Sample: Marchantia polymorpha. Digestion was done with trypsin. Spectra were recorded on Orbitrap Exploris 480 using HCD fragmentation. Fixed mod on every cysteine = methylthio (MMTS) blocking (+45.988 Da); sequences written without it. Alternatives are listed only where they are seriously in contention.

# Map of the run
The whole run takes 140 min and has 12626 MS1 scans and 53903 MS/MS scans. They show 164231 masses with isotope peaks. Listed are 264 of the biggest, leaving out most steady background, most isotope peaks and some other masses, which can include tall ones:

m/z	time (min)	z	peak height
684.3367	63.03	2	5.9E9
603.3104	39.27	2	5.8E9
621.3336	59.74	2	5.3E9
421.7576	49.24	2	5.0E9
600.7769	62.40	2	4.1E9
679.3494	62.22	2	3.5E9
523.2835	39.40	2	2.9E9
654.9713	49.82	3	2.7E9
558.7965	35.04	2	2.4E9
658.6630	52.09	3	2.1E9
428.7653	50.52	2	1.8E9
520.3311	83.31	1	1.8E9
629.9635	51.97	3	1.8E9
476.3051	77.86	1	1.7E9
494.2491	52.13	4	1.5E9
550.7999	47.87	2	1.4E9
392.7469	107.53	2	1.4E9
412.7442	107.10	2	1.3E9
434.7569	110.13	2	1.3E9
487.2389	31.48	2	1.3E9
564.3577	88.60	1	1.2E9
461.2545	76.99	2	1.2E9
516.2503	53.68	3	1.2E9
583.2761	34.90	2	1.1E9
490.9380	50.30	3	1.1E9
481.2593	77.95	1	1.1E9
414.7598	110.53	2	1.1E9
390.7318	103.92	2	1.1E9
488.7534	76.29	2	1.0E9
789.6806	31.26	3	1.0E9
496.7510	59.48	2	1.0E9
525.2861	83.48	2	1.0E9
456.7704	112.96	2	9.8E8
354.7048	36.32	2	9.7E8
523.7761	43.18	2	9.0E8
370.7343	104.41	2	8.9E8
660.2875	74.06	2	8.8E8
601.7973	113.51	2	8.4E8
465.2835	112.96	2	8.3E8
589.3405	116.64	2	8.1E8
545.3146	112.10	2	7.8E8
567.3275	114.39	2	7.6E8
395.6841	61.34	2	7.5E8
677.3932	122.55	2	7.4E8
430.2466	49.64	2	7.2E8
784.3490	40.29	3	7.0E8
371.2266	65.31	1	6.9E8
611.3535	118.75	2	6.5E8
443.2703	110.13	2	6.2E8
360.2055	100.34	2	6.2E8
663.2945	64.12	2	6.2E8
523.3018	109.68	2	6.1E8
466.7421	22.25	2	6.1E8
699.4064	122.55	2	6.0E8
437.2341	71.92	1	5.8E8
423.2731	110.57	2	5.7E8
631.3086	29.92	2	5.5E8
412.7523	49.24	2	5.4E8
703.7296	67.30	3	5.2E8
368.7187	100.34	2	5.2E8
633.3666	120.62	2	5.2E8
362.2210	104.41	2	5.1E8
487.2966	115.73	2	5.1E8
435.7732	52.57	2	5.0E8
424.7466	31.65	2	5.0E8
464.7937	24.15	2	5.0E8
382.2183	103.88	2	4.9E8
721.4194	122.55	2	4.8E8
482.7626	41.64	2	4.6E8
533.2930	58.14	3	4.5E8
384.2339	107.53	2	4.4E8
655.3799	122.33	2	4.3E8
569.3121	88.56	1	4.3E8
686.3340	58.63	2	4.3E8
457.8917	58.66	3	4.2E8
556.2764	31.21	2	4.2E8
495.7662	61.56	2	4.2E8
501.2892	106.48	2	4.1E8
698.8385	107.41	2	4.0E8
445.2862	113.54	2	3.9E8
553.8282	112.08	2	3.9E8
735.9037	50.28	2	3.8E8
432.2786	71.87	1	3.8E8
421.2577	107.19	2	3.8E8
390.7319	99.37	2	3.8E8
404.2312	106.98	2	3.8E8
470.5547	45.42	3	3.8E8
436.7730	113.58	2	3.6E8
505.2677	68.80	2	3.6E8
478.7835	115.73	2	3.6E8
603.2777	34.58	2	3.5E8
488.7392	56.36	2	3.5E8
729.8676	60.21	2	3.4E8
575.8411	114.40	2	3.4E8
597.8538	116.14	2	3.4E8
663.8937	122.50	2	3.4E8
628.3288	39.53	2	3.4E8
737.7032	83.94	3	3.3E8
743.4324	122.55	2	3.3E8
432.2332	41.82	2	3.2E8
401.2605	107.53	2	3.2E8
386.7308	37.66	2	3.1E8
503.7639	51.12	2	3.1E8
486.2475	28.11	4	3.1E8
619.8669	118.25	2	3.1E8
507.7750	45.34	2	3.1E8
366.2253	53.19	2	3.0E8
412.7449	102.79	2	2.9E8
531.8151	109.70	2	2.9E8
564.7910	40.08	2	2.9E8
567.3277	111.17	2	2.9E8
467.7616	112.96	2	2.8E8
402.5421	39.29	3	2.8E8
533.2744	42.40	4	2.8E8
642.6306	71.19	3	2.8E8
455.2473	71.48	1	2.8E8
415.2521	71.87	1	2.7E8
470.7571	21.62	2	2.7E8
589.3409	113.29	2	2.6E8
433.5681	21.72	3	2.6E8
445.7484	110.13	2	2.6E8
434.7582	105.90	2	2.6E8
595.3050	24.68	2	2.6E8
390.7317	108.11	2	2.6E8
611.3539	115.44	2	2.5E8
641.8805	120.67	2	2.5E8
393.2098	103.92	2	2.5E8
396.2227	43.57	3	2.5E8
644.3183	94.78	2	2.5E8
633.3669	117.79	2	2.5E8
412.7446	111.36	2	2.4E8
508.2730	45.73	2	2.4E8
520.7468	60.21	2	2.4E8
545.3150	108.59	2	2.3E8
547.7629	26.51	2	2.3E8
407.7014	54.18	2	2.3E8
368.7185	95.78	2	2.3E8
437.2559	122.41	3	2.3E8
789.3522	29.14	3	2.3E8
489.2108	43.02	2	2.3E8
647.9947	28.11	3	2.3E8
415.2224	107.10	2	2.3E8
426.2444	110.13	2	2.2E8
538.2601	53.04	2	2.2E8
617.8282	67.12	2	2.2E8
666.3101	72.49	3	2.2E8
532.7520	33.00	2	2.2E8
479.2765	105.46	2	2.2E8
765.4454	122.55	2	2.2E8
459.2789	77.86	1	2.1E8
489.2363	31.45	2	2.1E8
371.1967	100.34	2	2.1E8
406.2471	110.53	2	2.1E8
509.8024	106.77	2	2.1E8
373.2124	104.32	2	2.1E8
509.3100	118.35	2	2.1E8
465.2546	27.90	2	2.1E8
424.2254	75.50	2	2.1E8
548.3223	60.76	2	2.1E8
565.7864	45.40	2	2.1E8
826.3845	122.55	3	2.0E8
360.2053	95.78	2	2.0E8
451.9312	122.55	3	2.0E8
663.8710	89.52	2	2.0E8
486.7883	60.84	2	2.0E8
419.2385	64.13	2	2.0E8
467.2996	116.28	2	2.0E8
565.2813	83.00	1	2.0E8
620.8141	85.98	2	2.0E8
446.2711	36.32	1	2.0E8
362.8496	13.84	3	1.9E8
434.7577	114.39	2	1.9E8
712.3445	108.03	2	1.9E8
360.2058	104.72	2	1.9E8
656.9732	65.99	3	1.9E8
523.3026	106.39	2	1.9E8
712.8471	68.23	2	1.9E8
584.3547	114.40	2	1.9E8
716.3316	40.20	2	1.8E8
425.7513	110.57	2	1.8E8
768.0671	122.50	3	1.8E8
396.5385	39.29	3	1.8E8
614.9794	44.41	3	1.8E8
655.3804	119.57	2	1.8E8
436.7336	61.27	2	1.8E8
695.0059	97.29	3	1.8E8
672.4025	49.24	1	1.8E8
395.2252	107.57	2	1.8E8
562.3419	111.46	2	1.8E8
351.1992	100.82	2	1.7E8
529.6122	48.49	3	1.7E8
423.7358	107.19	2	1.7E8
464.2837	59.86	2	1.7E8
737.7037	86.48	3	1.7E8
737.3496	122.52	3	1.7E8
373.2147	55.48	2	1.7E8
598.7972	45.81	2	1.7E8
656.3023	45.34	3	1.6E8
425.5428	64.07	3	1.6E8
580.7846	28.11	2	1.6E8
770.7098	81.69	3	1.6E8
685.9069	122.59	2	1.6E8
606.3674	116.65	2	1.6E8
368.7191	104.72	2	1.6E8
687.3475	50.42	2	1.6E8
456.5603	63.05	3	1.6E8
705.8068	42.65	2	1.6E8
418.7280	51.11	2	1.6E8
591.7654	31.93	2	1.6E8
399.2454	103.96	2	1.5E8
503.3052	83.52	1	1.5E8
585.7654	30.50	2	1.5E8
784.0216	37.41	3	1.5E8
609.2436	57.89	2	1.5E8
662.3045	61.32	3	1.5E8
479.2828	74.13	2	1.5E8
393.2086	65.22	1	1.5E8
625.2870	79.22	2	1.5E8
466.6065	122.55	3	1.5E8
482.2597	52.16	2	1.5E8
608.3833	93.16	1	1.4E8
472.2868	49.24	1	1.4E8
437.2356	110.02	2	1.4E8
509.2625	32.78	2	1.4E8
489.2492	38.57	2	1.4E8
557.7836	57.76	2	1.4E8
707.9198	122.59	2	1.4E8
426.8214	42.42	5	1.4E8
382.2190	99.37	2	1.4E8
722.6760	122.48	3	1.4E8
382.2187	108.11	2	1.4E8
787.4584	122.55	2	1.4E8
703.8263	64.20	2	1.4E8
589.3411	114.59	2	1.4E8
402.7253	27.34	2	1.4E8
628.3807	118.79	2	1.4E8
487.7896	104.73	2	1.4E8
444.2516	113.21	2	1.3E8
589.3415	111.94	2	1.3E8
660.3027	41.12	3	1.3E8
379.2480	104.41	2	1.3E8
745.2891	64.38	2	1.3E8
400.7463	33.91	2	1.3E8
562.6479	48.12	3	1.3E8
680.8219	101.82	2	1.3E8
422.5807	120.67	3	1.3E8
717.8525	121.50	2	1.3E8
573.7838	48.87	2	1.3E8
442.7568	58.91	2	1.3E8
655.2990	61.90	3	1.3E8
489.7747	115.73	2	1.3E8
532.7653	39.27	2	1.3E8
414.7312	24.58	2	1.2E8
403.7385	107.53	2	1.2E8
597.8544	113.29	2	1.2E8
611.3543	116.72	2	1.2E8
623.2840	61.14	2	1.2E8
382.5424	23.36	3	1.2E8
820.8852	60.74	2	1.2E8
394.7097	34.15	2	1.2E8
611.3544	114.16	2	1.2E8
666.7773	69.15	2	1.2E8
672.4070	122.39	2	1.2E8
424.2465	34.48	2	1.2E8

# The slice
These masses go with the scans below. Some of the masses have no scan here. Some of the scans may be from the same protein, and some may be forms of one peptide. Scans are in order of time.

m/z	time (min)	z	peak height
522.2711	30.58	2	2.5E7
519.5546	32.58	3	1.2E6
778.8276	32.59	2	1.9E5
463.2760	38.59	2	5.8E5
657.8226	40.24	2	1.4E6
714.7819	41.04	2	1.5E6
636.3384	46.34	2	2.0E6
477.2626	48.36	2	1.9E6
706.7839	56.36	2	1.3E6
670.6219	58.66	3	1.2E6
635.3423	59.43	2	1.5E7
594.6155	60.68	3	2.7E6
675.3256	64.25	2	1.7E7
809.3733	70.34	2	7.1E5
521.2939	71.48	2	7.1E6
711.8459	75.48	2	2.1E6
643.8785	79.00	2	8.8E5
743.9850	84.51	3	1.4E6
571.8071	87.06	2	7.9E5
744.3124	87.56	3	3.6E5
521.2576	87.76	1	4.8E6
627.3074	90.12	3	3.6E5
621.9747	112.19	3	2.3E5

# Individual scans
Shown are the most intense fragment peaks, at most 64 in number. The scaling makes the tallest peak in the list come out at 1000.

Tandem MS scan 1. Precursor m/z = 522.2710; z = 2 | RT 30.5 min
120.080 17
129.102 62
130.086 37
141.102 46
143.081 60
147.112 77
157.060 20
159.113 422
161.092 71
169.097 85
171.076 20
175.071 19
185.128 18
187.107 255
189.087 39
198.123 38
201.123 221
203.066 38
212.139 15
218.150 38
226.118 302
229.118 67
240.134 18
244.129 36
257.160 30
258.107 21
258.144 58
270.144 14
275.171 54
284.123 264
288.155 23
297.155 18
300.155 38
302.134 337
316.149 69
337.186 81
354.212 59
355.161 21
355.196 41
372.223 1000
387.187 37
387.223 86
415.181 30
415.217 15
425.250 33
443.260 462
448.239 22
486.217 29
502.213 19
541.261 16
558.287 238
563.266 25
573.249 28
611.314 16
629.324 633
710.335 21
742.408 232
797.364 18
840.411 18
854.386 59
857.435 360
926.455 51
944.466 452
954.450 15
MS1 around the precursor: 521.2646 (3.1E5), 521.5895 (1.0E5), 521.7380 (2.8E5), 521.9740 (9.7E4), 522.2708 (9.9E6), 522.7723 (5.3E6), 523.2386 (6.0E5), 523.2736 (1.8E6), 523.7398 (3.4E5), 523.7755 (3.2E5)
Fragment ions:
y1-H2O: 129.102
y1-NH3: 130.086
y1: 147.112
a2: 159.113
b2-H2O: 169.097
internal SD-CO: 175.071
internal IA: 185.128
b2: 187.107
internal PQ-CO: 198.123
internal DI-CO: 201.123
internal SD: 203.066
internal PQ: 226.118
internal DI: 229.118
y2-H2O: 257.160
internal ADA: 258.107
y2-NH3: 258.144
y2: 275.171
b3-H2O: 284.123
internal APQ: 297.155
internal DIA: 300.155
b3: 302.134
internal SDI: 316.149
y3-H2O: 354.212
internal ADAP: 355.161
y3-NH3: 355.196
y3: 372.223
internal SDIA: 387.187
a4: 387.223
internal DIAD: 415.181
b4: 415.217
y4-H2O: 425.250
y4: 443.260
y5-NH3: 541.261
y5: 558.287
y6-H2O: 611.314
y6: 629.324
y7: 742.408
y8-NH3: 840.411
y8: 857.435
y9-H2O: 926.455
y9: 944.466
Peptide candidates:
* VSDIADAPQK, probability 99%
Source protein: RRM domain-containing protein (AXG93_203s1170, A0A176VK52)

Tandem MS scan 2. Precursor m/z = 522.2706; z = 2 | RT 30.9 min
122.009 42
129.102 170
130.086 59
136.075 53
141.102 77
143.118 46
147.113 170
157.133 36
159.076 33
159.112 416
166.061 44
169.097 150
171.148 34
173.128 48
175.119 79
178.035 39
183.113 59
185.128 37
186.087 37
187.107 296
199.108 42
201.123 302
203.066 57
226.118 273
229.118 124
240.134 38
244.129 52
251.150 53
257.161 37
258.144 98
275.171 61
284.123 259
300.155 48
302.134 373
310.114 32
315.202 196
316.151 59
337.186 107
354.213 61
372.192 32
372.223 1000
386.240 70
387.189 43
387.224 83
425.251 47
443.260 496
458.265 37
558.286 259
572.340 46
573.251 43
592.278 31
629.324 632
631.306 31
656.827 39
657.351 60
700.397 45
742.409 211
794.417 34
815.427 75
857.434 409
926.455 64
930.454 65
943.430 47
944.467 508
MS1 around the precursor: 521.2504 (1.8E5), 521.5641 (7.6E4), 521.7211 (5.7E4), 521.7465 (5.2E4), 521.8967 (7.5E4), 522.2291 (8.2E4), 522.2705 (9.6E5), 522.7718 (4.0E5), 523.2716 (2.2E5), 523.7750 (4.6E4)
The same precursor as scan 1 and at about the same time. The peaks in common include that scan's y2, y3, y4, y5, y6, y7, y8 and y9.
Fragment ions:
y1-H2O: 129.102
y1-NH3: 130.086
y1: 147.113
internal IA-CO: 157.133
a2: 159.112
b2-H2O: 169.097
internal IA: 185.128
b2: 187.107
internal DI-CO: 201.123
internal SD: 203.066
internal PQ: 226.118
internal DI: 229.118
y2-H2O: 257.161
y2-NH3: 258.144
y2: 275.171
b3-H2O: 284.123
internal DIA: 300.155
b3: 302.134
internal SDI: 316.151
y3-H2O: 354.213
y3: 372.223
internal SDIA: 387.189
y4-H2O: 425.251
y4: 443.260
y5: 558.286
y6: 629.324
y7: 742.409
y8: 857.434
y9-H2O: 926.455
y9: 944.467
Peptide candidates:
* VSDIADAPQK, probability 99%
Source protein: RRM domain-containing protein (AXG93_203s1170, A0A176VK52)

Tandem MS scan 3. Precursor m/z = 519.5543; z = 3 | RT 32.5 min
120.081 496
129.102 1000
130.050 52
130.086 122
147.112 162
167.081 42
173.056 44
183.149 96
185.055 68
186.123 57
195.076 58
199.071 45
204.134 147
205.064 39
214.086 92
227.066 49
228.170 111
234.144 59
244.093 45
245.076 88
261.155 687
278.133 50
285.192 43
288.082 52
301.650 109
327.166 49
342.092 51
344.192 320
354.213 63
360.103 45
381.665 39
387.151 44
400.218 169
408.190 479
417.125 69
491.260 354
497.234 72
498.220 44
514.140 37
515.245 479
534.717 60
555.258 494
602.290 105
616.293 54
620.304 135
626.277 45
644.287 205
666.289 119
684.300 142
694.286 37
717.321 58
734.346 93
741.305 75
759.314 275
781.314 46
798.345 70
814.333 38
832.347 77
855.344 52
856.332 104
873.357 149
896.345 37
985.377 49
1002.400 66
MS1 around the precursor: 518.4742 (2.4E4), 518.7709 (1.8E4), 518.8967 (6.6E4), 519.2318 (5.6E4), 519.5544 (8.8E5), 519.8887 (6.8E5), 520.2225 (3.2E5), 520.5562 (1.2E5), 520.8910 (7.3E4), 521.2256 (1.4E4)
Fragment ions:
F immonium: 120.081
y1-H2O: 129.102
y1-NH3: 130.086
y1: 147.112
internal GD: 173.056
y2-H2O: 186.123
y2: 204.134
internal M[Oxidation]G: 205.064
internal DE-H2O: 227.066
b2: 228.170
internal NE: 244.093
internal DE: 245.076
y3: 261.155
y5^2+: 278.133
b3: 285.192
internal GDD: 288.082
internal DDE-H2O: 342.092
y4-CH4SO: 344.192
internal DDE: 360.103
internal VGDD: 387.151
b4: 400.218
y4: 408.190
internal GDDE: 417.125
y5-CH4SO: 491.260
b5-H2O: 497.234
b5-NH3: 498.220
b5: 515.245
y5: 555.258
a6: 616.293
y6-CH4SO: 620.304
b6-H2O: 626.277
b6: 644.287
y6-H2O: 666.289
y6: 684.300
y7-CH4SO: 734.346
b7-H2O: 741.305
b7: 759.314
y7-NH3: 781.314
y7: 798.345
b8-H2O: 855.344
b8-NH3: 856.332
b8: 873.357
y8-NH3: 896.345
b9-NH3: 985.377
b9: 1002.400
Peptide candidates:
* KVGDDEDNEFM[Oxidation]GGK, probability 99%
Source protein: RRM domain-containing protein (AXG93_203s1170, A0A176VK52)

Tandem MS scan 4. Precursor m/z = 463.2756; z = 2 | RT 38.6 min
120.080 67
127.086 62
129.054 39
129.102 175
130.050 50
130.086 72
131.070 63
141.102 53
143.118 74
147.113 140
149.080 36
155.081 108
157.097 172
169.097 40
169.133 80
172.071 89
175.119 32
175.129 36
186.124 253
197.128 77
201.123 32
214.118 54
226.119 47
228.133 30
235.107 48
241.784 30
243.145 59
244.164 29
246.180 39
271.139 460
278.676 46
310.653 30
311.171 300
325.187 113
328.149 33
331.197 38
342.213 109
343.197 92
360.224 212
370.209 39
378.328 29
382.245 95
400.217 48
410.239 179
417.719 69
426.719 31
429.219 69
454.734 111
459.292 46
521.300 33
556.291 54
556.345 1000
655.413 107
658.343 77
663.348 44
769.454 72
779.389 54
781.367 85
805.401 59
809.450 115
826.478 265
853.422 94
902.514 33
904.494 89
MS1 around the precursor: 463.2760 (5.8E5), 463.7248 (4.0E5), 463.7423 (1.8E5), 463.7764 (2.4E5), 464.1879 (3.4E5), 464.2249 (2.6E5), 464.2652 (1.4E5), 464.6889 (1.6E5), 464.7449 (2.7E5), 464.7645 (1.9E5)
Fragment ions:
a2: 129.102
y1-NH3: 130.086
y1: 147.113
b2: 157.097
internal VP-CO: 169.133
internal GN: 172.071
internal NV-CO: 186.124
internal VP: 197.128
internal NV: 214.118
a3: 243.145
y2: 246.180
b3: 271.139
y5^2+: 278.676
internal NVP: 311.171
y3-H2O: 342.213
y3-NH3: 343.197
y3: 360.224
b4: 370.209
internal NVPV: 410.239
y4: 459.292
y5: 556.345
y6: 655.413
b7-NH3: 663.348
y7: 769.454
y8-NH3: 809.450
y8: 826.478
Peptide candidates:
* VGNVPVNVK, probability 99%
Source protein: RRM domain-containing protein (AXG93_203s1170, A0A176VK52)

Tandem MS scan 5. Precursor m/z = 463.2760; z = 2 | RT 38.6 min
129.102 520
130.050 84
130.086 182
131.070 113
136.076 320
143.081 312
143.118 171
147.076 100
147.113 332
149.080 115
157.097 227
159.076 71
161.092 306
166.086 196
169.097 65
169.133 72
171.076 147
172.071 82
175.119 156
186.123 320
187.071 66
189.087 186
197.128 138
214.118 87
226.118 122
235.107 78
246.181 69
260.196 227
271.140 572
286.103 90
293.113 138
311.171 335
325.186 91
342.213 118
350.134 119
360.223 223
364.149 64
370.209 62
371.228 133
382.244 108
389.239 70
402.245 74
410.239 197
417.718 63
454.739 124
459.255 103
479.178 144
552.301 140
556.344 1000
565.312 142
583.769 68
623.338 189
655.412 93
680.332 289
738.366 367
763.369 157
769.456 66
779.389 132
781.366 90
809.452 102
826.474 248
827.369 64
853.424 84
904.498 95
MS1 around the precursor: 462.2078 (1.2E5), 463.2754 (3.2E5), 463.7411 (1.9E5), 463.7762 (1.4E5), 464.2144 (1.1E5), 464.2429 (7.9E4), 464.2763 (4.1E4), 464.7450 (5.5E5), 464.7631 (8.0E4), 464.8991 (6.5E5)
Same precursor as scan 4 and at about the same time. Shared peaks include scan 4's b4, y1, y2, y3, y5, y6, y7 and y8.
Fragment ions:
a2: 129.102
y1-NH3: 130.086
y1: 147.113
b2: 157.097
y2: 246.181
b3: 271.140
internal NVP: 311.171
y3-H2O: 342.213
y3: 360.223
b4: 370.209
internal NVPV: 410.239
y5: 556.344
y6: 655.412
y7: 769.456
y8-NH3: 809.452
y8: 826.474
Peptide candidates:
* VGNVPVNVK, probability 99%
Source protein: RRM domain-containing protein (AXG93_203s1170, A0A176VK52)

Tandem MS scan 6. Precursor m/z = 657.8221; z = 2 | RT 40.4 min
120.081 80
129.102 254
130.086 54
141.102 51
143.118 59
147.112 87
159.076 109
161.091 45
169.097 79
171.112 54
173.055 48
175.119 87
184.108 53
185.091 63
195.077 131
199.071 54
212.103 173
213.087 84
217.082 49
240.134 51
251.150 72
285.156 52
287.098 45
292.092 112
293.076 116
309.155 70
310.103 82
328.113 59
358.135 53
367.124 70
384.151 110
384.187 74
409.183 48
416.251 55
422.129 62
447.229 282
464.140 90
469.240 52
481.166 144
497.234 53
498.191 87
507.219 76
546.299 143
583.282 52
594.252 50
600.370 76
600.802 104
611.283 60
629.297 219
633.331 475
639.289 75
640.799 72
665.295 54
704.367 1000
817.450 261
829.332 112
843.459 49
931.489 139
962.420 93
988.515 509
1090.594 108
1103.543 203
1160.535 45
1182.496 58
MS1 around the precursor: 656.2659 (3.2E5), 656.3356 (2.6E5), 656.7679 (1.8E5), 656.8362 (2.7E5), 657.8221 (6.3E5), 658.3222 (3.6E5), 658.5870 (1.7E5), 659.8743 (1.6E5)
Fragment ions:
internal AS: 159.076
internal DG: 173.055
y1: 175.119
a2: 184.108
internal PD-CO: 185.091
b2-NH3: 195.077
b2: 212.103
internal PD: 213.087
internal GNI: 285.156
internal DGN: 287.098
b3-NH3: 310.103
b4-NH3: 367.124
b4: 384.151
y4: 447.229
b5-NH3: 481.166
internal PDGNI: 497.234
b5: 498.191
y5: 546.299
a6: 583.282
b6-NH3: 594.252
y12^2+: 600.802
b6: 611.283
y6: 633.331
y7: 704.367
y8: 817.450
y9: 931.489
y10: 988.515
y11: 1103.543
Peptide candidates:
* NPDGNIASVGQSR, probability 99%
Source protein: RNA polymerase II-associated protein 1 C-terminal domain-containing protein (AXG93_2515s1080, A0A176W568)

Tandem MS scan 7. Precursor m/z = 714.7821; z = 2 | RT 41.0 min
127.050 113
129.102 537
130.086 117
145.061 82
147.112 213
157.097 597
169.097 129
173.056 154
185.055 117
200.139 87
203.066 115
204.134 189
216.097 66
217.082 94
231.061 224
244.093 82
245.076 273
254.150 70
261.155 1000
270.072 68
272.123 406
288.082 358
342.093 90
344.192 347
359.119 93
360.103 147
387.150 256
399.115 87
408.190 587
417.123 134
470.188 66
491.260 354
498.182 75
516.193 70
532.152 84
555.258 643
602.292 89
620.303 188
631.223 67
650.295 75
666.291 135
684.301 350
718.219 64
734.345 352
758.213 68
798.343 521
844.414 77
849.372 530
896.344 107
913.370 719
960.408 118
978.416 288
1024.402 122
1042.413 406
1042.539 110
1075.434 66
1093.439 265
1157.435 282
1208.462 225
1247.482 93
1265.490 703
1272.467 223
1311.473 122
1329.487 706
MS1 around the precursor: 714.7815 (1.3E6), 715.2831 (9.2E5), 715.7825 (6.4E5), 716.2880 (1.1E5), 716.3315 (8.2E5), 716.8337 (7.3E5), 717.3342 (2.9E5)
Against scan 3, the neutral mass is about 128.09 Da lighter. Recurring here: that scan's y1, y2, y3, y4, y5, y6 and y7. Moved by the same mass: that scan's b3 to 157.097 (b2 here), b4 to 272.123 (b3 here), b5 to 387.150 (b4 here), b6 to 516.193 (b5 here), b7 to 631.223 (b6 here).
Fragment ions:
a2: 129.102
y1-NH3: 130.086
internal GD-CO: 145.061
y1: 147.112
b2: 157.097
internal GD: 173.056
internal DD-CO: 203.066
y2: 204.134
internal NE-CO: 216.097
internal DE-CO: 217.082
internal DD: 231.061
internal NE: 244.093
internal DE: 245.076
y3: 261.155
b3: 272.123
internal GDD: 288.082
internal DDE-H2O: 342.093
y4-CH4SO: 344.192
internal EDN: 359.119
internal DDE: 360.103
b4: 387.150
y4: 408.190
internal GDDE: 417.123
y5-CH4SO: 491.260
b5-H2O: 498.182
b5: 516.193
y5: 555.258
y6-CH4SO: 620.303
b6: 631.223
y6-H2O: 666.291
y6: 684.301
y7-CH4SO: 734.345
y7: 798.343
y8-CH4SO: 849.372
y8-NH3: 896.344
y8: 913.370
y9-CH4SO: 978.416
y9-H2O: 1024.402
y9: 1042.413
y10-CH4SO: 1093.439
y10: 1157.435
y11-CH4SO: 1208.462
y12-CH4SO: 1265.490
y11: 1272.467
y12-H2O: 1311.473
y12: 1329.487
Peptide candidates:
* VGDDEDNEFM[Oxidation]GGK, probability 99%
Source protein: RRM domain-containing protein (AXG93_203s1170, A0A176VK52)

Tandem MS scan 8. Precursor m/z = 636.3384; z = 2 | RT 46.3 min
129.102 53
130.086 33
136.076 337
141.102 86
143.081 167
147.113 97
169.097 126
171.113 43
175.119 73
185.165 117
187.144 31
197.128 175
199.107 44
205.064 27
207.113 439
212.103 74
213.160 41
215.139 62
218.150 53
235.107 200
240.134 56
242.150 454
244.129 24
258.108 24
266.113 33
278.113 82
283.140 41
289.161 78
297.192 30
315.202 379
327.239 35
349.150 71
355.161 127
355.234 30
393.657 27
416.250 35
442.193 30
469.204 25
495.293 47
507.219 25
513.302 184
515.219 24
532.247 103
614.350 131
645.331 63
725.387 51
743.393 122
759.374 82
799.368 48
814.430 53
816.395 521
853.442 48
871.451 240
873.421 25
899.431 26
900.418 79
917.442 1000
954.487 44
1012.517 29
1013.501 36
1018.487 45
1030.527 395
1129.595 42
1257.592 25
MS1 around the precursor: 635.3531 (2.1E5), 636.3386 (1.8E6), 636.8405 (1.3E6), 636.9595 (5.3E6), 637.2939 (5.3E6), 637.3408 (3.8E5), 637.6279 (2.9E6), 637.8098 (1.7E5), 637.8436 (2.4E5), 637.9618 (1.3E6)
Fragment ions:
b2: 143.081
internal AV: 171.113
y1: 175.119
internal VI-CO: 185.165
internal IT-CO: 187.144
internal IT-H2O: 197.128
internal VI: 213.160
internal IT: 215.139
b3: 242.150
y2: 289.161
a4: 327.239
b4: 355.234
b6-H2O: 495.293
b6: 513.302
y4-NH3: 515.219
y4: 532.247
y5: 645.331
y6: 759.374
y7-NH3: 799.368
y7: 816.395
y8-H2O: 899.431
y8-NH3: 900.418
y8: 917.442
y9-H2O: 1012.517
y9-NH3: 1013.501
y9: 1030.527
y10: 1129.595
Peptide candidates:
* AAVITGNLNENR, probability 99%
Source protein: RRM domain-containing protein (AXG93_203s1170, A0A176VK52)
Another precursor seems to contribute: AYNPAADSTM[Oxidation]GAETPTPAK (3+, m/z 636.96): y1 147.113, y2 218.150, b2 235.107, y3 315.202, b3 349.150, y4 416.250, y6 614.350, y7 743.393, y8 814.430, y9 871.451, y10 1018.487

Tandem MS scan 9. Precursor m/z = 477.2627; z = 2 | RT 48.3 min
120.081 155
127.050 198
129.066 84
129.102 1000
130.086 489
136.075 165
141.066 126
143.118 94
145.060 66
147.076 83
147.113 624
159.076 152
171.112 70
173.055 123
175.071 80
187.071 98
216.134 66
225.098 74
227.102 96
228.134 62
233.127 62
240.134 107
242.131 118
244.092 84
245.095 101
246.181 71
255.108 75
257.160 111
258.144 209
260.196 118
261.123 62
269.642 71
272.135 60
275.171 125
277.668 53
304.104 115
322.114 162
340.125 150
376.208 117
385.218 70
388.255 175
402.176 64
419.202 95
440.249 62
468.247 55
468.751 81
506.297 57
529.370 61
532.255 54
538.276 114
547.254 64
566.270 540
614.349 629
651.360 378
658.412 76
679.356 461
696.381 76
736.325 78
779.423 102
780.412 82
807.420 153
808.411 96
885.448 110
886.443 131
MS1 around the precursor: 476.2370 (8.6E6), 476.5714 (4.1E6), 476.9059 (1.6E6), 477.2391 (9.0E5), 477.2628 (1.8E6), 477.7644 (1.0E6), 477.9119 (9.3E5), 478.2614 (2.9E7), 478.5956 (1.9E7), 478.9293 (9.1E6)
Fragment ions:
F immonium: 120.081
y1-H2O: 129.102
y1-NH3: 130.086
y1: 147.113
b2-NH3: 255.108
y2-H2O: 257.160
y2-NH3: 258.144
b2: 272.135
y2: 275.171
y3: 388.255
b3-NH3: 402.176
b3: 419.202
p-NH3^2+: 468.751
a4: 538.276
b4: 566.270
a5: 651.360
b5: 679.356
a6: 779.423
b6: 807.420
Peptide candidates:
* DRFFIQK, probability 90%
Source protein: Uncharacterized protein (AXG93_2294s1090, A0A176WFB3)

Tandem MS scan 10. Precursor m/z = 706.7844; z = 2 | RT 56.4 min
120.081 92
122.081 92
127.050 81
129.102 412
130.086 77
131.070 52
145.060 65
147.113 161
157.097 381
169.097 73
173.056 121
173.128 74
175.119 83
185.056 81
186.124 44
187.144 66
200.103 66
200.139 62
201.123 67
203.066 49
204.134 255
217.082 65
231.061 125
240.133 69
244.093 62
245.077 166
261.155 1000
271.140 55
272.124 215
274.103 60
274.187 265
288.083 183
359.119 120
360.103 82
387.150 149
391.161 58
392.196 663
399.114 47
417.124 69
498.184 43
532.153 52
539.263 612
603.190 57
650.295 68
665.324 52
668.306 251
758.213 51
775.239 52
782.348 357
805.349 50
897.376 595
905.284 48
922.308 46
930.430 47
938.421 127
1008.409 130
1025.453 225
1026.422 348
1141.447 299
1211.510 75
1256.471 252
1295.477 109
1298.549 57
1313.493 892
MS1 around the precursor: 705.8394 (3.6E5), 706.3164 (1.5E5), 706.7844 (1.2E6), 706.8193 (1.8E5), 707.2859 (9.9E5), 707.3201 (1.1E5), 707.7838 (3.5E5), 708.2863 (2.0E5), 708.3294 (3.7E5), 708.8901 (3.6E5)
Compared with scan 7, the neutral mass is about 16.00 Da lighter. Recurring here: scan 7's b2, b3, b4, y1, y2 and y3. Moved by the same mass: that scan's y4 to 392.196, y5 to 539.263, y6 to 668.306, y7 to 782.348, y8 to 897.376.
Fragment ions:
F immonium: 120.081
a2: 129.102
y1-NH3: 130.086
internal GD-CO: 145.060
y1: 147.113
b2: 157.097
internal GD: 173.056
y2-H2O: 186.124
internal DD-CO: 203.066
y2: 204.134
internal DE-CO: 217.082
internal DD: 231.061
internal NE: 244.093
internal DE: 245.077
y3: 261.155
b3: 272.124
internal GDD: 288.083
internal EDN: 359.119
internal DDE: 360.103
b4: 387.150
internal NEF: 391.161
y4: 392.196
internal GDDE: 417.124
b5-H2O: 498.184
y5: 539.263
y6-H2O: 650.295
y6: 668.306
y7: 782.348
y8: 897.376
y9-H2O: 1008.409
y9: 1026.422
y10: 1141.447
y11: 1256.471
y12-H2O: 1295.477
y12: 1313.493
Peptide candidates:
* VGDDEDNEFMGGK, probability 99%
Source protein: RRM domain-containing protein (AXG93_203s1170, A0A176VK52)

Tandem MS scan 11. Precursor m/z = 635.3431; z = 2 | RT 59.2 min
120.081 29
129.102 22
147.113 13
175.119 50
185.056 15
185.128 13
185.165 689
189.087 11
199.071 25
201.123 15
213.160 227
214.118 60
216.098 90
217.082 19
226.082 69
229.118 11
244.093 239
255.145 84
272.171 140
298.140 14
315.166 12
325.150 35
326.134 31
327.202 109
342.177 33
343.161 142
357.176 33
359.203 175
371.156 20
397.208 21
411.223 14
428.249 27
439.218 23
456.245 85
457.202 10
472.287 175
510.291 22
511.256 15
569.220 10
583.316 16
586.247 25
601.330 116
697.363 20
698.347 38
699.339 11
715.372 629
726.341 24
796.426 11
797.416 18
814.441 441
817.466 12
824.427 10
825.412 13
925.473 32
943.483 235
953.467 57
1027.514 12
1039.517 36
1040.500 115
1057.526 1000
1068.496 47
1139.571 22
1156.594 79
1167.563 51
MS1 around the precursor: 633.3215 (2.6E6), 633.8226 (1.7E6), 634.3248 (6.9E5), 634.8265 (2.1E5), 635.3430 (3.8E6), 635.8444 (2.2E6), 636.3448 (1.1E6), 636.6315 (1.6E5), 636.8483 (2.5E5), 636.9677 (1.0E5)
Fragment ions:
y1: 175.119
a2: 185.165
internal LS: 201.123
b2: 213.160
internal VN: 214.118
internal NE-CO: 216.098
internal NE-H2O: 226.082
internal EV: 229.118
internal NE: 244.093
y2-NH3: 255.145
y2: 272.171
internal VNE-H2O: 325.150
b3: 327.202
y3-NH3: 342.177
internal VNE: 343.161
internal NEL: 357.176
y3: 359.203
a4: 428.249
b4-NH3: 439.218
b4: 456.245
internal NEVN: 457.202
y4: 472.287
y5-H2O: 583.316
y5: 601.330
y6-H2O: 697.363
y6-NH3: 698.347
y6: 715.372
y7-H2O: 796.426
y7-NH3: 797.416
y7: 814.441
y8-H2O: 925.473
y8: 943.483
y9-H2O: 1039.517
y9-NH3: 1040.500
y9: 1057.526
y10-NH3: 1139.571
y10: 1156.594
Peptide candidates:
* LVNEVNELSPR, probability 99%
Source protein: RRM domain-containing protein (AXG93_203s1170, A0A176VK52)

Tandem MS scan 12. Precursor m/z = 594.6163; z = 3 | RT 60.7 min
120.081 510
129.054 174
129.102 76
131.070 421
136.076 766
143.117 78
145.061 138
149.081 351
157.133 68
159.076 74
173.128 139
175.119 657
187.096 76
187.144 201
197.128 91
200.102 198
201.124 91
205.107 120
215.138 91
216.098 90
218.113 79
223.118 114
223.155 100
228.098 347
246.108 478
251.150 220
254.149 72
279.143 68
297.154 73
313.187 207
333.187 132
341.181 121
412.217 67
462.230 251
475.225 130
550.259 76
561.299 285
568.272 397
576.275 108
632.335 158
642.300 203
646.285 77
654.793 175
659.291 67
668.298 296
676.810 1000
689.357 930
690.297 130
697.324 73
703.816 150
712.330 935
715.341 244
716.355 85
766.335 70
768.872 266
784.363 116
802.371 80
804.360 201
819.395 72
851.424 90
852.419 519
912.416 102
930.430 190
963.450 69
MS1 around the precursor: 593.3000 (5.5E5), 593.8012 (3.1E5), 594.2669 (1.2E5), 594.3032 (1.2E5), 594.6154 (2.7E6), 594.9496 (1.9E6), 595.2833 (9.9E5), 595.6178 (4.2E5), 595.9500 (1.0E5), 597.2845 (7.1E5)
Fragment ions:
F immonium: 120.081
Y immonium: 136.076
internal SA: 159.076
internal LS-CO: 173.128
y1: 175.119
internal LS: 201.124
internal SQ: 216.098
a2: 223.155
b2: 251.150
y3: 333.187
y4: 462.230
b5-H2O: 550.259
y5: 561.299
b5: 568.272
y6: 632.335
y7: 689.357
b6-H2O: 697.324
b6: 715.341
b7-H2O: 784.363
b7: 802.371
y8: 852.419
b8-H2O: 912.416
b8: 930.430
y9-NH3: 963.450
Peptide candidates:
* HLSTEFSQYGAVESAR, probability 99%
Source protein: RRM domain-containing protein (AXG93_203s1170, A0A176VK52)

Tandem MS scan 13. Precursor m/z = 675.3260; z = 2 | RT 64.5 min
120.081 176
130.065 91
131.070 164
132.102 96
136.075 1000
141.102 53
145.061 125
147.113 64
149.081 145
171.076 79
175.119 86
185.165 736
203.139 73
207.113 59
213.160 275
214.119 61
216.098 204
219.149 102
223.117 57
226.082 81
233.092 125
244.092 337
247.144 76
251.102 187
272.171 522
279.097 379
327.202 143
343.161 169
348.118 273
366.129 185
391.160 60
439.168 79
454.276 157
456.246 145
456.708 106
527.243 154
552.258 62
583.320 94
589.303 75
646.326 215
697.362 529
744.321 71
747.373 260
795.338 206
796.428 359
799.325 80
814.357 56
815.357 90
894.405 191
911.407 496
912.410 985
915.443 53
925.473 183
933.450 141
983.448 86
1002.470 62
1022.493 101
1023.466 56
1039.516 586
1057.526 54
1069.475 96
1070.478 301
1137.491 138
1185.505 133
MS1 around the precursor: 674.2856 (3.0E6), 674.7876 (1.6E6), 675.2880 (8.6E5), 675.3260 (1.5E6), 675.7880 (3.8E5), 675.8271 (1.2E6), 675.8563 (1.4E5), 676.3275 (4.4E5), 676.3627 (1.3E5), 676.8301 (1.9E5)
Compared with scan 11, the neutral mass is about 79.97 Da heavier. Shared peaks include scan 11's b2, b3, b4, y1 and y2. Shifted by that mass: that scan's y3 to 439.168, y4 to 552.258, y6 to 795.338, y7 to 894.405, y9 to 1137.491.
Fragment ions:
y1: 175.119
a2: 185.165
b2: 213.160
y2: 272.171
b3: 327.202
internal VNE: 343.161
y3: 439.168
y4-H3PO4: 454.276
b4: 456.246
y4: 552.258
y5-H3PO4: 583.320
y6-H3PO4: 697.362
y6: 795.338
y7-H3PO4: 796.428
y7: 894.405
y8-H3PO4: 925.473
y9-H3PO4: 1039.516
y9: 1137.491
Peptide candidates:
* LVNEVNELS[Phospho]PR, probability 99%
Source protein: RRM domain-containing protein (AXG93_203s1170, A0A176VK52)

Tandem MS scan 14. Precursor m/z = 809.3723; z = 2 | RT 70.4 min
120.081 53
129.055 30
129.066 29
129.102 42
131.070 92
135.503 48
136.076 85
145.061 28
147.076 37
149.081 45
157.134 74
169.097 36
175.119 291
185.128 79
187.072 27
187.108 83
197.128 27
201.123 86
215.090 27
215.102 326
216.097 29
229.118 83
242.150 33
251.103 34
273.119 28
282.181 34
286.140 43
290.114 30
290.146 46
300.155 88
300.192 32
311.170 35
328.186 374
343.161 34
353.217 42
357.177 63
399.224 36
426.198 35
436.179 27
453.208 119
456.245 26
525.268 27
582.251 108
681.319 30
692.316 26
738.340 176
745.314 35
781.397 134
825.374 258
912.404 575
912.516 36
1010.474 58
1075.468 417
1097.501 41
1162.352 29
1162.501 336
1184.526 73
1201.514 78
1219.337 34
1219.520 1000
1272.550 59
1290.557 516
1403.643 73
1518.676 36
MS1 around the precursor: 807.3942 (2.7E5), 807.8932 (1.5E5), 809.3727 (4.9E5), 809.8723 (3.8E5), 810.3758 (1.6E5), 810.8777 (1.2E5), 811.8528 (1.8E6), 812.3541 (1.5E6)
Fragment ions:
internal AG: 129.066
Y immonium: 136.076
internal GS: 145.061
internal LA-CO: 157.134
y1: 175.119
internal LA: 185.128
a2: 187.108
internal DL-CO: 201.123
b2: 215.102
internal AGS: 216.097
internal DL: 229.118
internal LAG: 242.150
internal SY: 251.103
y2-NH3: 273.119
internal GVE: 286.140
y2: 290.146
internal DLA: 300.155
a3: 300.192
b3: 328.186
internal DLAG: 357.177
b4: 399.224
y3-NH3: 436.179
y3: 453.208
b5: 456.245
b6-H2O: 525.268
y4: 582.251
y5: 681.319
y6: 738.340
y7: 825.374
y8: 912.404
y9: 1075.468
y10: 1162.501
y11-H2O: 1201.514
y11: 1219.520
y12-H2O: 1272.550
y12: 1290.557
y13: 1403.643
y14: 1518.676
Peptide candidates:
* VDLAGSYSSGVEYDR, probability 99%
Source protein: RRM domain-containing protein (AXG93_203s1170, A0A176VK52)

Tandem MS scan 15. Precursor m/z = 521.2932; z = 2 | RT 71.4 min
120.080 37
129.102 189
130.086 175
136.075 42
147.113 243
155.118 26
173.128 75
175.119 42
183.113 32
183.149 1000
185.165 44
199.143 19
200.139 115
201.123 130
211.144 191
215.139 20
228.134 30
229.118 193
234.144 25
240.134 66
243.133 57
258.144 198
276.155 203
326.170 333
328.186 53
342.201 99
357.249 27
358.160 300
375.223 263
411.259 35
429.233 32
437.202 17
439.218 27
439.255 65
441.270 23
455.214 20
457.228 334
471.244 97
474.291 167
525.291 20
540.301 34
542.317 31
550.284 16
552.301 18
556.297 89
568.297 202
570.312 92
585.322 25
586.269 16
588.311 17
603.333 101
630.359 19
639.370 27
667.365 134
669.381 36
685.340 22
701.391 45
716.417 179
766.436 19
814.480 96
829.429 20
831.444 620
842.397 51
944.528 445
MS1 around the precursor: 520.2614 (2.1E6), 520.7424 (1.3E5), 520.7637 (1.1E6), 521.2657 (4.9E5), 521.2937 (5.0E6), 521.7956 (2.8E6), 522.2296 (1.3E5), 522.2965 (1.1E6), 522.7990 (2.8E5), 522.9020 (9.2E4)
Fragment ions:
y1-H2O: 129.102
y1-NH3: 130.086
y1: 147.113
a2: 183.149
internal VV: 199.143
internal LD-CO: 201.123
b2: 211.144
internal LE-CO: 215.139
internal LD: 229.118
internal LE: 243.133
y2-H2O: 258.144
y2: 276.155
b3: 326.170
internal EVV: 328.186
internal LDL: 342.201
internal DLE: 358.160
y3: 375.223
a4: 411.259
b4: 439.255
internal LEVV: 441.270
internal DLEV: 457.228
internal LDLE: 471.244
y4: 474.291
a5: 540.301
b5-H2O: 550.284
b5: 568.297
y5-H2O: 585.322
y5: 603.333
a6: 639.370
b6: 667.365
y6: 716.417
b7: 766.436
y7: 831.444
y8: 944.528
Peptide candidates:
* PLDLEVVEK, probability 99%
Source protein: RRM domain-containing protein (AXG93_203s1170, A0A176VK52)

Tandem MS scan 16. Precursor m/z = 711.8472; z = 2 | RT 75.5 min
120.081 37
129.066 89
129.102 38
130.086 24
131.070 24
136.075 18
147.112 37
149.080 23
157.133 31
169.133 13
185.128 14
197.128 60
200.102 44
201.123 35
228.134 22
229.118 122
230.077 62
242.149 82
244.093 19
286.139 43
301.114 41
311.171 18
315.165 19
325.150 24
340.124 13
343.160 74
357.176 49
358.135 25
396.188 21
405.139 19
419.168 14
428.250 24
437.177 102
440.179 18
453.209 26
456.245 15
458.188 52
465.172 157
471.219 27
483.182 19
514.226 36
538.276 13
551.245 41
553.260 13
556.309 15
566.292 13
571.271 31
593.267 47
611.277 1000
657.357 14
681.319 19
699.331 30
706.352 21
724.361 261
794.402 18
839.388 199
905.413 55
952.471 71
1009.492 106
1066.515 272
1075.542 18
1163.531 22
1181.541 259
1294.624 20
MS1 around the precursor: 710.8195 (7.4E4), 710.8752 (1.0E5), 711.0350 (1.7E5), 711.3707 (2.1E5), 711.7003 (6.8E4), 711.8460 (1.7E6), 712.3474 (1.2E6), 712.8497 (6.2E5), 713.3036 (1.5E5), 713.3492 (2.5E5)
Fragment ions:
b2: 129.066
internal DGG: 230.077
b3: 242.149
b4: 357.176
b5-H2O: 396.188
b6-H2O: 453.209
b6: 471.219
y4: 514.226
b7-H2O: 566.292
y5-H2O: 593.267
y5: 611.277
b8-H2O: 681.319
b8: 699.331
y6-H2O: 706.352
y6: 724.361
b9-H2O: 794.402
y7: 839.388
y8: 952.471
y9: 1009.492
y10: 1066.515
y11-H2O: 1163.531
y11: 1181.541
y12: 1294.624
Peptide candidates:
* GALDGGLDIPHSDR, probability 90%
Source protein: Large ribosomal subunit protein uL18 C-terminal eukaryotes domain-containing protein (AXG93_3990s1000, A0A176WKL6)

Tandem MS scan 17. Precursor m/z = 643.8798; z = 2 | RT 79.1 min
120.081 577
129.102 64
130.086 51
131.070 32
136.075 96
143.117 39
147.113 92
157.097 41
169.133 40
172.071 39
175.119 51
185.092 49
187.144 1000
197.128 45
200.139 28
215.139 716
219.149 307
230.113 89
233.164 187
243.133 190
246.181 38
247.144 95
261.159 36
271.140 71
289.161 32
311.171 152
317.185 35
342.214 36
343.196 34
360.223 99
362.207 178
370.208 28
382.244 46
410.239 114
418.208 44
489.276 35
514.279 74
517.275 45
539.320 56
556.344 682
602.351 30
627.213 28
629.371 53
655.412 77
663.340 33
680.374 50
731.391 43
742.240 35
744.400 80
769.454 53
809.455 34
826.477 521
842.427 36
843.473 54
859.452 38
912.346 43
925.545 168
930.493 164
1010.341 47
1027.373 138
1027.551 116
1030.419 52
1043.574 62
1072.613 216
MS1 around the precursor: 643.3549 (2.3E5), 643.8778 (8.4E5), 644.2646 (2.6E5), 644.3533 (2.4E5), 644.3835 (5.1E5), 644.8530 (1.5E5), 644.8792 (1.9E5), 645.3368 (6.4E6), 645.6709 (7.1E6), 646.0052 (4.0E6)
Relative to scan 5, the neutral mass is about 361.21 Da heavier. The peaks in common include scan 5's y1, y2, y3, y5, y6, y7 and y8.
Fragment ions:
F immonium: 120.081
y1-H2O: 129.102
y1-NH3: 130.086
y1: 147.113
internal VG: 157.097
internal GN: 172.071
a2: 187.144
b2-H2O: 197.128
b2: 215.139
internal FV-CO: 219.149
internal IF-CO: 233.164
y2: 246.181
internal FV: 247.144
internal IF: 261.159
internal VGN: 271.140
internal NVP: 311.171
y3-H2O: 342.214
y3-NH3: 343.196
y3: 360.223
b3: 362.207
internal VGNV: 370.208
internal NVPV: 410.239
internal FVGN: 418.208
y5-NH3: 539.320
y5: 556.344
y6: 655.412
y7: 769.454
y8-NH3: 809.455
y8: 826.477
y9: 925.545
y10: 1072.613
Peptide candidates:
* TIFVGNVPVNVK, probability 90%
Source protein: RRM domain-containing protein (AXG93_203s1170, A0A176VK52)
Another precursor seems to contribute: IELAQELDQVK (2+, m/z 643.35): b2 243.133, y5 602.351, y6 731.391, y7 859.452, y8 930.493, y9 1043.574

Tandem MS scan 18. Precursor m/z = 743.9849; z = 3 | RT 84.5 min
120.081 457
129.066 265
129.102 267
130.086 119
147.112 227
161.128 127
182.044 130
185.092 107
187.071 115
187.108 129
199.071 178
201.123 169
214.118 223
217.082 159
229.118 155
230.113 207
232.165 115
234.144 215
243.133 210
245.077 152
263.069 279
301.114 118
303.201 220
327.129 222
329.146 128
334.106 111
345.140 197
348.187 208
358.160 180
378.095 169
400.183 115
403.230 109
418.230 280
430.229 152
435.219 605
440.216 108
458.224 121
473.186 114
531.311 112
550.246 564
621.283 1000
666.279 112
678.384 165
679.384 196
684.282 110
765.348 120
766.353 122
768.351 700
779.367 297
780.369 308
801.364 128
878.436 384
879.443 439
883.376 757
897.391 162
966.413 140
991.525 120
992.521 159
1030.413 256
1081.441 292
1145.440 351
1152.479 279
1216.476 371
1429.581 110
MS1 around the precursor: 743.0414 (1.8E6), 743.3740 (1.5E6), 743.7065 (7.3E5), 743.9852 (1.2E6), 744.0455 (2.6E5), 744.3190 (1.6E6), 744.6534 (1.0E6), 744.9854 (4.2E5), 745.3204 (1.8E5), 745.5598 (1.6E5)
Fragment ions:
F immonium: 120.081
b2: 129.066
y1-H2O: 129.102
y1-NH3: 130.086
y1: 147.112
internal AD: 187.071
internal TD-H2O: 199.071
internal DL-CO: 201.123
internal VGG: 214.118
internal TD: 217.082
internal DL: 229.118
b3: 230.113
y2: 234.144
internal LE: 243.133
internal ED: 245.077
internal DM[Oxidation]: 263.069
b4-H2O: 327.129
internal DVGG: 329.146
internal ADM[Oxidation]: 334.106
b4: 345.140
y3: 348.187
internal DLE: 358.160
internal DM[Oxidation]D: 378.095
a5: 430.229
y4: 435.219
b5-H2O: 440.216
b5: 458.224
internal DLED: 473.186
y5: 550.246
y6: 621.283
b7-H2O: 684.282
y7: 768.351
b8: 801.364
y8: 883.376
b10-H2O: 897.391
y9-CH4SO: 966.413
y9: 1030.413
y10-CH4SO: 1081.441
y10: 1145.440
y11-CH4SO: 1152.479
y11: 1216.476
y14: 1429.581
Peptide candidates:
* GATDLEDVGGVADM[Oxidation]DFADSNSK, probability 99%
Source protein: RRM domain-containing protein (AXG93_203s1170, A0A176VK52)

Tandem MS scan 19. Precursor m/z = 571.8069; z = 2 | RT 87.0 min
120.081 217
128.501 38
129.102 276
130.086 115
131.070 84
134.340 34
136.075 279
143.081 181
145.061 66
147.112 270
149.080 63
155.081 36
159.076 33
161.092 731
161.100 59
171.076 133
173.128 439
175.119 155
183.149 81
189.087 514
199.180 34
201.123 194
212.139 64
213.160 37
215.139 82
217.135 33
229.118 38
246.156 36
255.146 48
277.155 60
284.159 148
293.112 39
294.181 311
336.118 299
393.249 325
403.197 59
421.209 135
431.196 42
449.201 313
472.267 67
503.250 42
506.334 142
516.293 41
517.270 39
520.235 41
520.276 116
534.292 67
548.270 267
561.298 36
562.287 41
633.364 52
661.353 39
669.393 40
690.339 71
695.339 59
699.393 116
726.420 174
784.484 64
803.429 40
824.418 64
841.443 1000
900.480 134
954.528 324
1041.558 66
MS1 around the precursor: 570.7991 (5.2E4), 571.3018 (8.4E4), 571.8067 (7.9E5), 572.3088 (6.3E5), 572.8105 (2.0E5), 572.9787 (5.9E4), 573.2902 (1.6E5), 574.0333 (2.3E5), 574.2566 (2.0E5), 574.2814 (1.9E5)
Fragment ions:
F immonium: 120.081
y1-H2O: 129.102
y1-NH3: 130.086
Y immonium: 136.075
y1: 147.112
a2: 161.092
b2-H2O: 171.076
internal SL-CO: 173.128
b2: 189.087
internal SL: 201.123
internal IV: 213.160
internal LN[Deamidated]: 229.118
y2-NH3: 277.155
b3-H2O: 284.159
y2: 294.181
internal N[Deamidated]GY: 336.118
y3: 393.249
internal LN[Deamidated]GY: 449.201
y4: 506.334
y5: 669.393
y6: 726.420
y7-NH3: 824.418
y7: 841.443
y8: 954.528
y9: 1041.558
Peptide candidates:
* TSLN[Deamidated]GYIVFK, probability 99%
Source protein: RRM domain-containing protein (AXG93_203s1170, A0A176VK52)

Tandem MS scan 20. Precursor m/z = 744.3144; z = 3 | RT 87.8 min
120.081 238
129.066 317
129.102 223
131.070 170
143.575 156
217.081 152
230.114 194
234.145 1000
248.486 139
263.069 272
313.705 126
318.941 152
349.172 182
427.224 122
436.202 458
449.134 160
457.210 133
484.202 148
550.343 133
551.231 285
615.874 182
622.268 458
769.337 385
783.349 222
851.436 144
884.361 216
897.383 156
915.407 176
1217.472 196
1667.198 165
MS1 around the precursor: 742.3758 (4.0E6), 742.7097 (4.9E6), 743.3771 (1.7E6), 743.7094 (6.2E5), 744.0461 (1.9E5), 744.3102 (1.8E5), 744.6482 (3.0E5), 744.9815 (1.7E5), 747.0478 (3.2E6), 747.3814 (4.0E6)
Against scan 18, the neutral mass is about 0.99 Da heavier. The peaks in common include that scan's b2, b3 and y2. Shifted by that mass: that scan's y3 to 349.172, y4 to 436.202, y5 to 551.231, y6 to 622.268, y7 to 769.337.
Fragment ions:
F immonium: 120.081
b2: 129.066
y1-H2O: 129.102
internal TD: 217.081
b3: 230.114
y2: 234.145
internal DM[Oxidation]: 263.069
y3: 349.172
y4: 436.202
internal ADM[Oxidation]D: 449.134
y5: 551.231
y6: 622.268
y7: 769.337
b8-H2O: 783.349
y8: 884.361
b10: 915.407
y11: 1217.472
Peptide candidates:
* GATDLEDVGGVADM[Oxidation]DFADSN[Deamidated]SK, probability 99%
Source protein: RRM domain-containing protein (AXG93_203s1170, A0A176VK52)

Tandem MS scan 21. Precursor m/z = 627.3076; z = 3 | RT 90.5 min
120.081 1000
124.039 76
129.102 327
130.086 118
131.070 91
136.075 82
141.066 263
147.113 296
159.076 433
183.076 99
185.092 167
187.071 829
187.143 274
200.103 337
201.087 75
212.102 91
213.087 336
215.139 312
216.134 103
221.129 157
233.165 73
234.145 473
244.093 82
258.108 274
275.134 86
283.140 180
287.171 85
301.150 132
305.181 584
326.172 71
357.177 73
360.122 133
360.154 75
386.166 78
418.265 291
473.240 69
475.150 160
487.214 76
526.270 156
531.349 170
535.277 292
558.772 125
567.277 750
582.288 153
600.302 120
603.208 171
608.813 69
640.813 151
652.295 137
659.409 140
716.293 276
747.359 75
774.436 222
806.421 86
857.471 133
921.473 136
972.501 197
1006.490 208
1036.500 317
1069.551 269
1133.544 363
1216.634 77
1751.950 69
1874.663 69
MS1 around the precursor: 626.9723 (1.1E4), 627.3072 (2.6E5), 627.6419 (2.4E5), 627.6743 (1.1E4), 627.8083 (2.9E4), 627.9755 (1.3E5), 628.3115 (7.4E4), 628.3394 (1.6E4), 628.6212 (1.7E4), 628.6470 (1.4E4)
Fragment ions:
F immonium: 120.081
y1-H2O: 129.102
y1-NH3: 130.086
y1: 147.113
a2: 159.076
internal EA-H2O: 183.076
internal PD-CO: 185.092
b2: 187.071
internal TL-CO: 187.143
internal AQ: 200.103
internal EA: 201.087
internal PD: 213.087
internal TL: 215.139
y2-H2O: 216.134
y2: 234.145
internal DQ: 244.093
b3: 258.108
internal AQT-H2O: 283.140
y3-H2O: 287.171
internal AQT: 301.150
y3: 305.181
internal DQL: 357.177
internal PDM[Oxidation]: 360.122
internal FPD: 360.154
b4: 386.166
y4: 418.265
internal LFPD: 473.240
internal PDM[Oxidation]D: 475.150
b5: 487.214
y5: 531.349
y10-CH4SO^2+: 535.277
y10^2+: 567.277
b6-H2O: 582.288
b6: 600.302
internal PDM[Oxidation]DQ: 603.208
y11-CH4SO^2+: 608.813
y11^2+: 640.813
y6: 659.409
internal PDM[Oxidation]DQL: 716.293
b7: 747.359
y7: 774.436
y8-CH4SO: 857.471
y8: 921.473
y9-CH4SO: 972.501
y9: 1036.500
y10-CH4SO: 1069.551
y10: 1133.544
Peptide candidates:
* GEAQTLFPDM[Oxidation]DQLIASK, probability 99%
Source protein: Uncharacterized protein (AXG93_2294s1090, A0A176WFB3)

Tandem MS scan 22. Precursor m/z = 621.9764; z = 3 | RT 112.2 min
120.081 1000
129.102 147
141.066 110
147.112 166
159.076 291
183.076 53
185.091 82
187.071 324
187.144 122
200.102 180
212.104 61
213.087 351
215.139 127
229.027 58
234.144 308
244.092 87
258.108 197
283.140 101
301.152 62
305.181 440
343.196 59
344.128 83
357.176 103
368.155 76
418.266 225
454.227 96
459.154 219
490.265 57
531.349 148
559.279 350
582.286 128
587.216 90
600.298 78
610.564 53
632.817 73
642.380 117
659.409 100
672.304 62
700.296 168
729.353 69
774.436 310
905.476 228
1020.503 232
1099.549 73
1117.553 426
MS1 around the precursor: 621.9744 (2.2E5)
Compared with scan 21, this peptide measures about 15.99 Da lighter. Recurring here: that scan's b6, y1, y2, y3, y4, y5, y6 and y7. Shifted by that mass, divided by the ion's charge: scan 21's y8 to 905.476, y9 to 1020.503, y10 to 1117.553, y10^2+ to 559.279, y11^2+ to 632.817.
Fragment ions:
F immonium: 120.081
y1-H2O: 129.102
y1: 147.112
a2: 159.076
internal PD-CO: 185.091
b2: 187.071
internal TL-CO: 187.144
internal AQ: 200.102
internal PD: 213.087
internal TL: 215.139
y2: 234.144
internal DQ: 244.092
b3: 258.108
internal AQT-H2O: 283.140
internal AQT: 301.152
y3: 305.181
internal QTL: 343.196
internal PDM: 344.128
internal DQL: 357.176
b4-H2O: 368.155
y4: 418.266
internal PDMD: 459.154
internal QTLF: 490.265
y5: 531.349
y10^2+: 559.279
b6-H2O: 582.286
internal PDMDQ: 587.216
b6: 600.298
y11^2+: 632.817
y6-NH3: 642.380
y6: 659.409
internal PDMDQL: 700.296
b7-H2O: 729.353
y7: 774.436
y8: 905.476
y9: 1020.503
y10-H2O: 1099.549
y10: 1117.553
Peptide candidates:
* GEAQTLFPDMDQLIASK, probability 99%
Source protein: Uncharacterized protein (AXG93_2294s1090, A0A176WFB3)

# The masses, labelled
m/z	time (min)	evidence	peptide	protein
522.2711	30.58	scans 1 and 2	VSDIADAPQK	RRM domain-containing protein (A0A176VK52)
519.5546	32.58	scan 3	KVGDDEDNEFM[Oxidation]GGK	RRM domain-containing protein (A0A176VK52)
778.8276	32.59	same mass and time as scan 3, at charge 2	KVGDDEDNEFM[Oxidation]GGK	RRM domain-containing protein (A0A176VK52)
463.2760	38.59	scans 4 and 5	VGNVPVNVK	RRM domain-containing protein (A0A176VK52)
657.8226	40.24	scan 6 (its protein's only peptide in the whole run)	NPDGNIASVGQSR	RNA polymerase II-associated protein 1 C-terminal domain-containing protein (A0A176W568) (rests on one peptide)
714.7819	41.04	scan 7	VGDDEDNEFM[Oxidation]GGK	RRM domain-containing protein (A0A176VK52)
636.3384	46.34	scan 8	AAVITGNLNENR	RRM domain-containing protein (A0A176VK52)
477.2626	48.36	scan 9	DRFFIQK	Uncharacterized protein (A0A176WFB3)
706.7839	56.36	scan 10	VGDDEDNEFMGGK	RRM domain-containing protein (A0A176VK52)
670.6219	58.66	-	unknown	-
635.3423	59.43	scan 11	LVNEVNELSPR	RRM domain-containing protein (A0A176VK52)
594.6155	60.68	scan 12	HLSTEFSQYGAVESAR	RRM domain-containing protein (A0A176VK52)
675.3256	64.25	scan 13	LVNEVNELS[Phospho]PR	RRM domain-containing protein (A0A176VK52)
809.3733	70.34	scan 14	VDLAGSYSSGVEYDR	RRM domain-containing protein (A0A176VK52)
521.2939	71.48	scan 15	PLDLEVVEK	RRM domain-containing protein (A0A176VK52)
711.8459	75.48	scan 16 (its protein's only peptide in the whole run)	GALDGGLDIPHSDR	Large ribosomal subunit protein uL18 C-terminal eukaryotes domain-containing protein (A0A176WKL6) (rests on one peptide)
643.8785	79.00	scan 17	TIFVGNVPVNVK	RRM domain-containing protein (A0A176VK52)
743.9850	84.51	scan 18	GATDLEDVGGVADM[Oxidation]DFADSNSK	RRM domain-containing protein (A0A176VK52)
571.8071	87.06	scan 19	TSLN[Deamidated]GYIVFK	RRM domain-containing protein (A0A176VK52)
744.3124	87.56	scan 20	GATDLEDVGGVADM[Oxidation]DFADSN[Deamidated]SK	RRM domain-containing protein (A0A176VK52)
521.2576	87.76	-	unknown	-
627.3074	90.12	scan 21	GEAQTLFPDM[Oxidation]DQLIASK	Uncharacterized protein (A0A176WFB3)
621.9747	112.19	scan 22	GEAQTLFPDMDQLIASK	Uncharacterized protein (A0A176WFB3)

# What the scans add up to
- Scans 1, 2, 3, 4, 5, 7, 8, 10, 11, 12, 13, 14, 15, 17, 18, 19 and 20: 12 peptides of RRM domain-containing protein (AXG93_203s1170, A0A176VK52). These scans cover residues 266-274, 281-301, 331-352, 356-369, 390-401, 404-419, 434-455 and 478-492 of its 697 residues.
- Scans 9, 21 and 22: 2 peptides of Uncharacterized protein (AXG93_2294s1090, A0A176WFB3). These scans cover residues 113-119 and 157-173 of its 227 residues.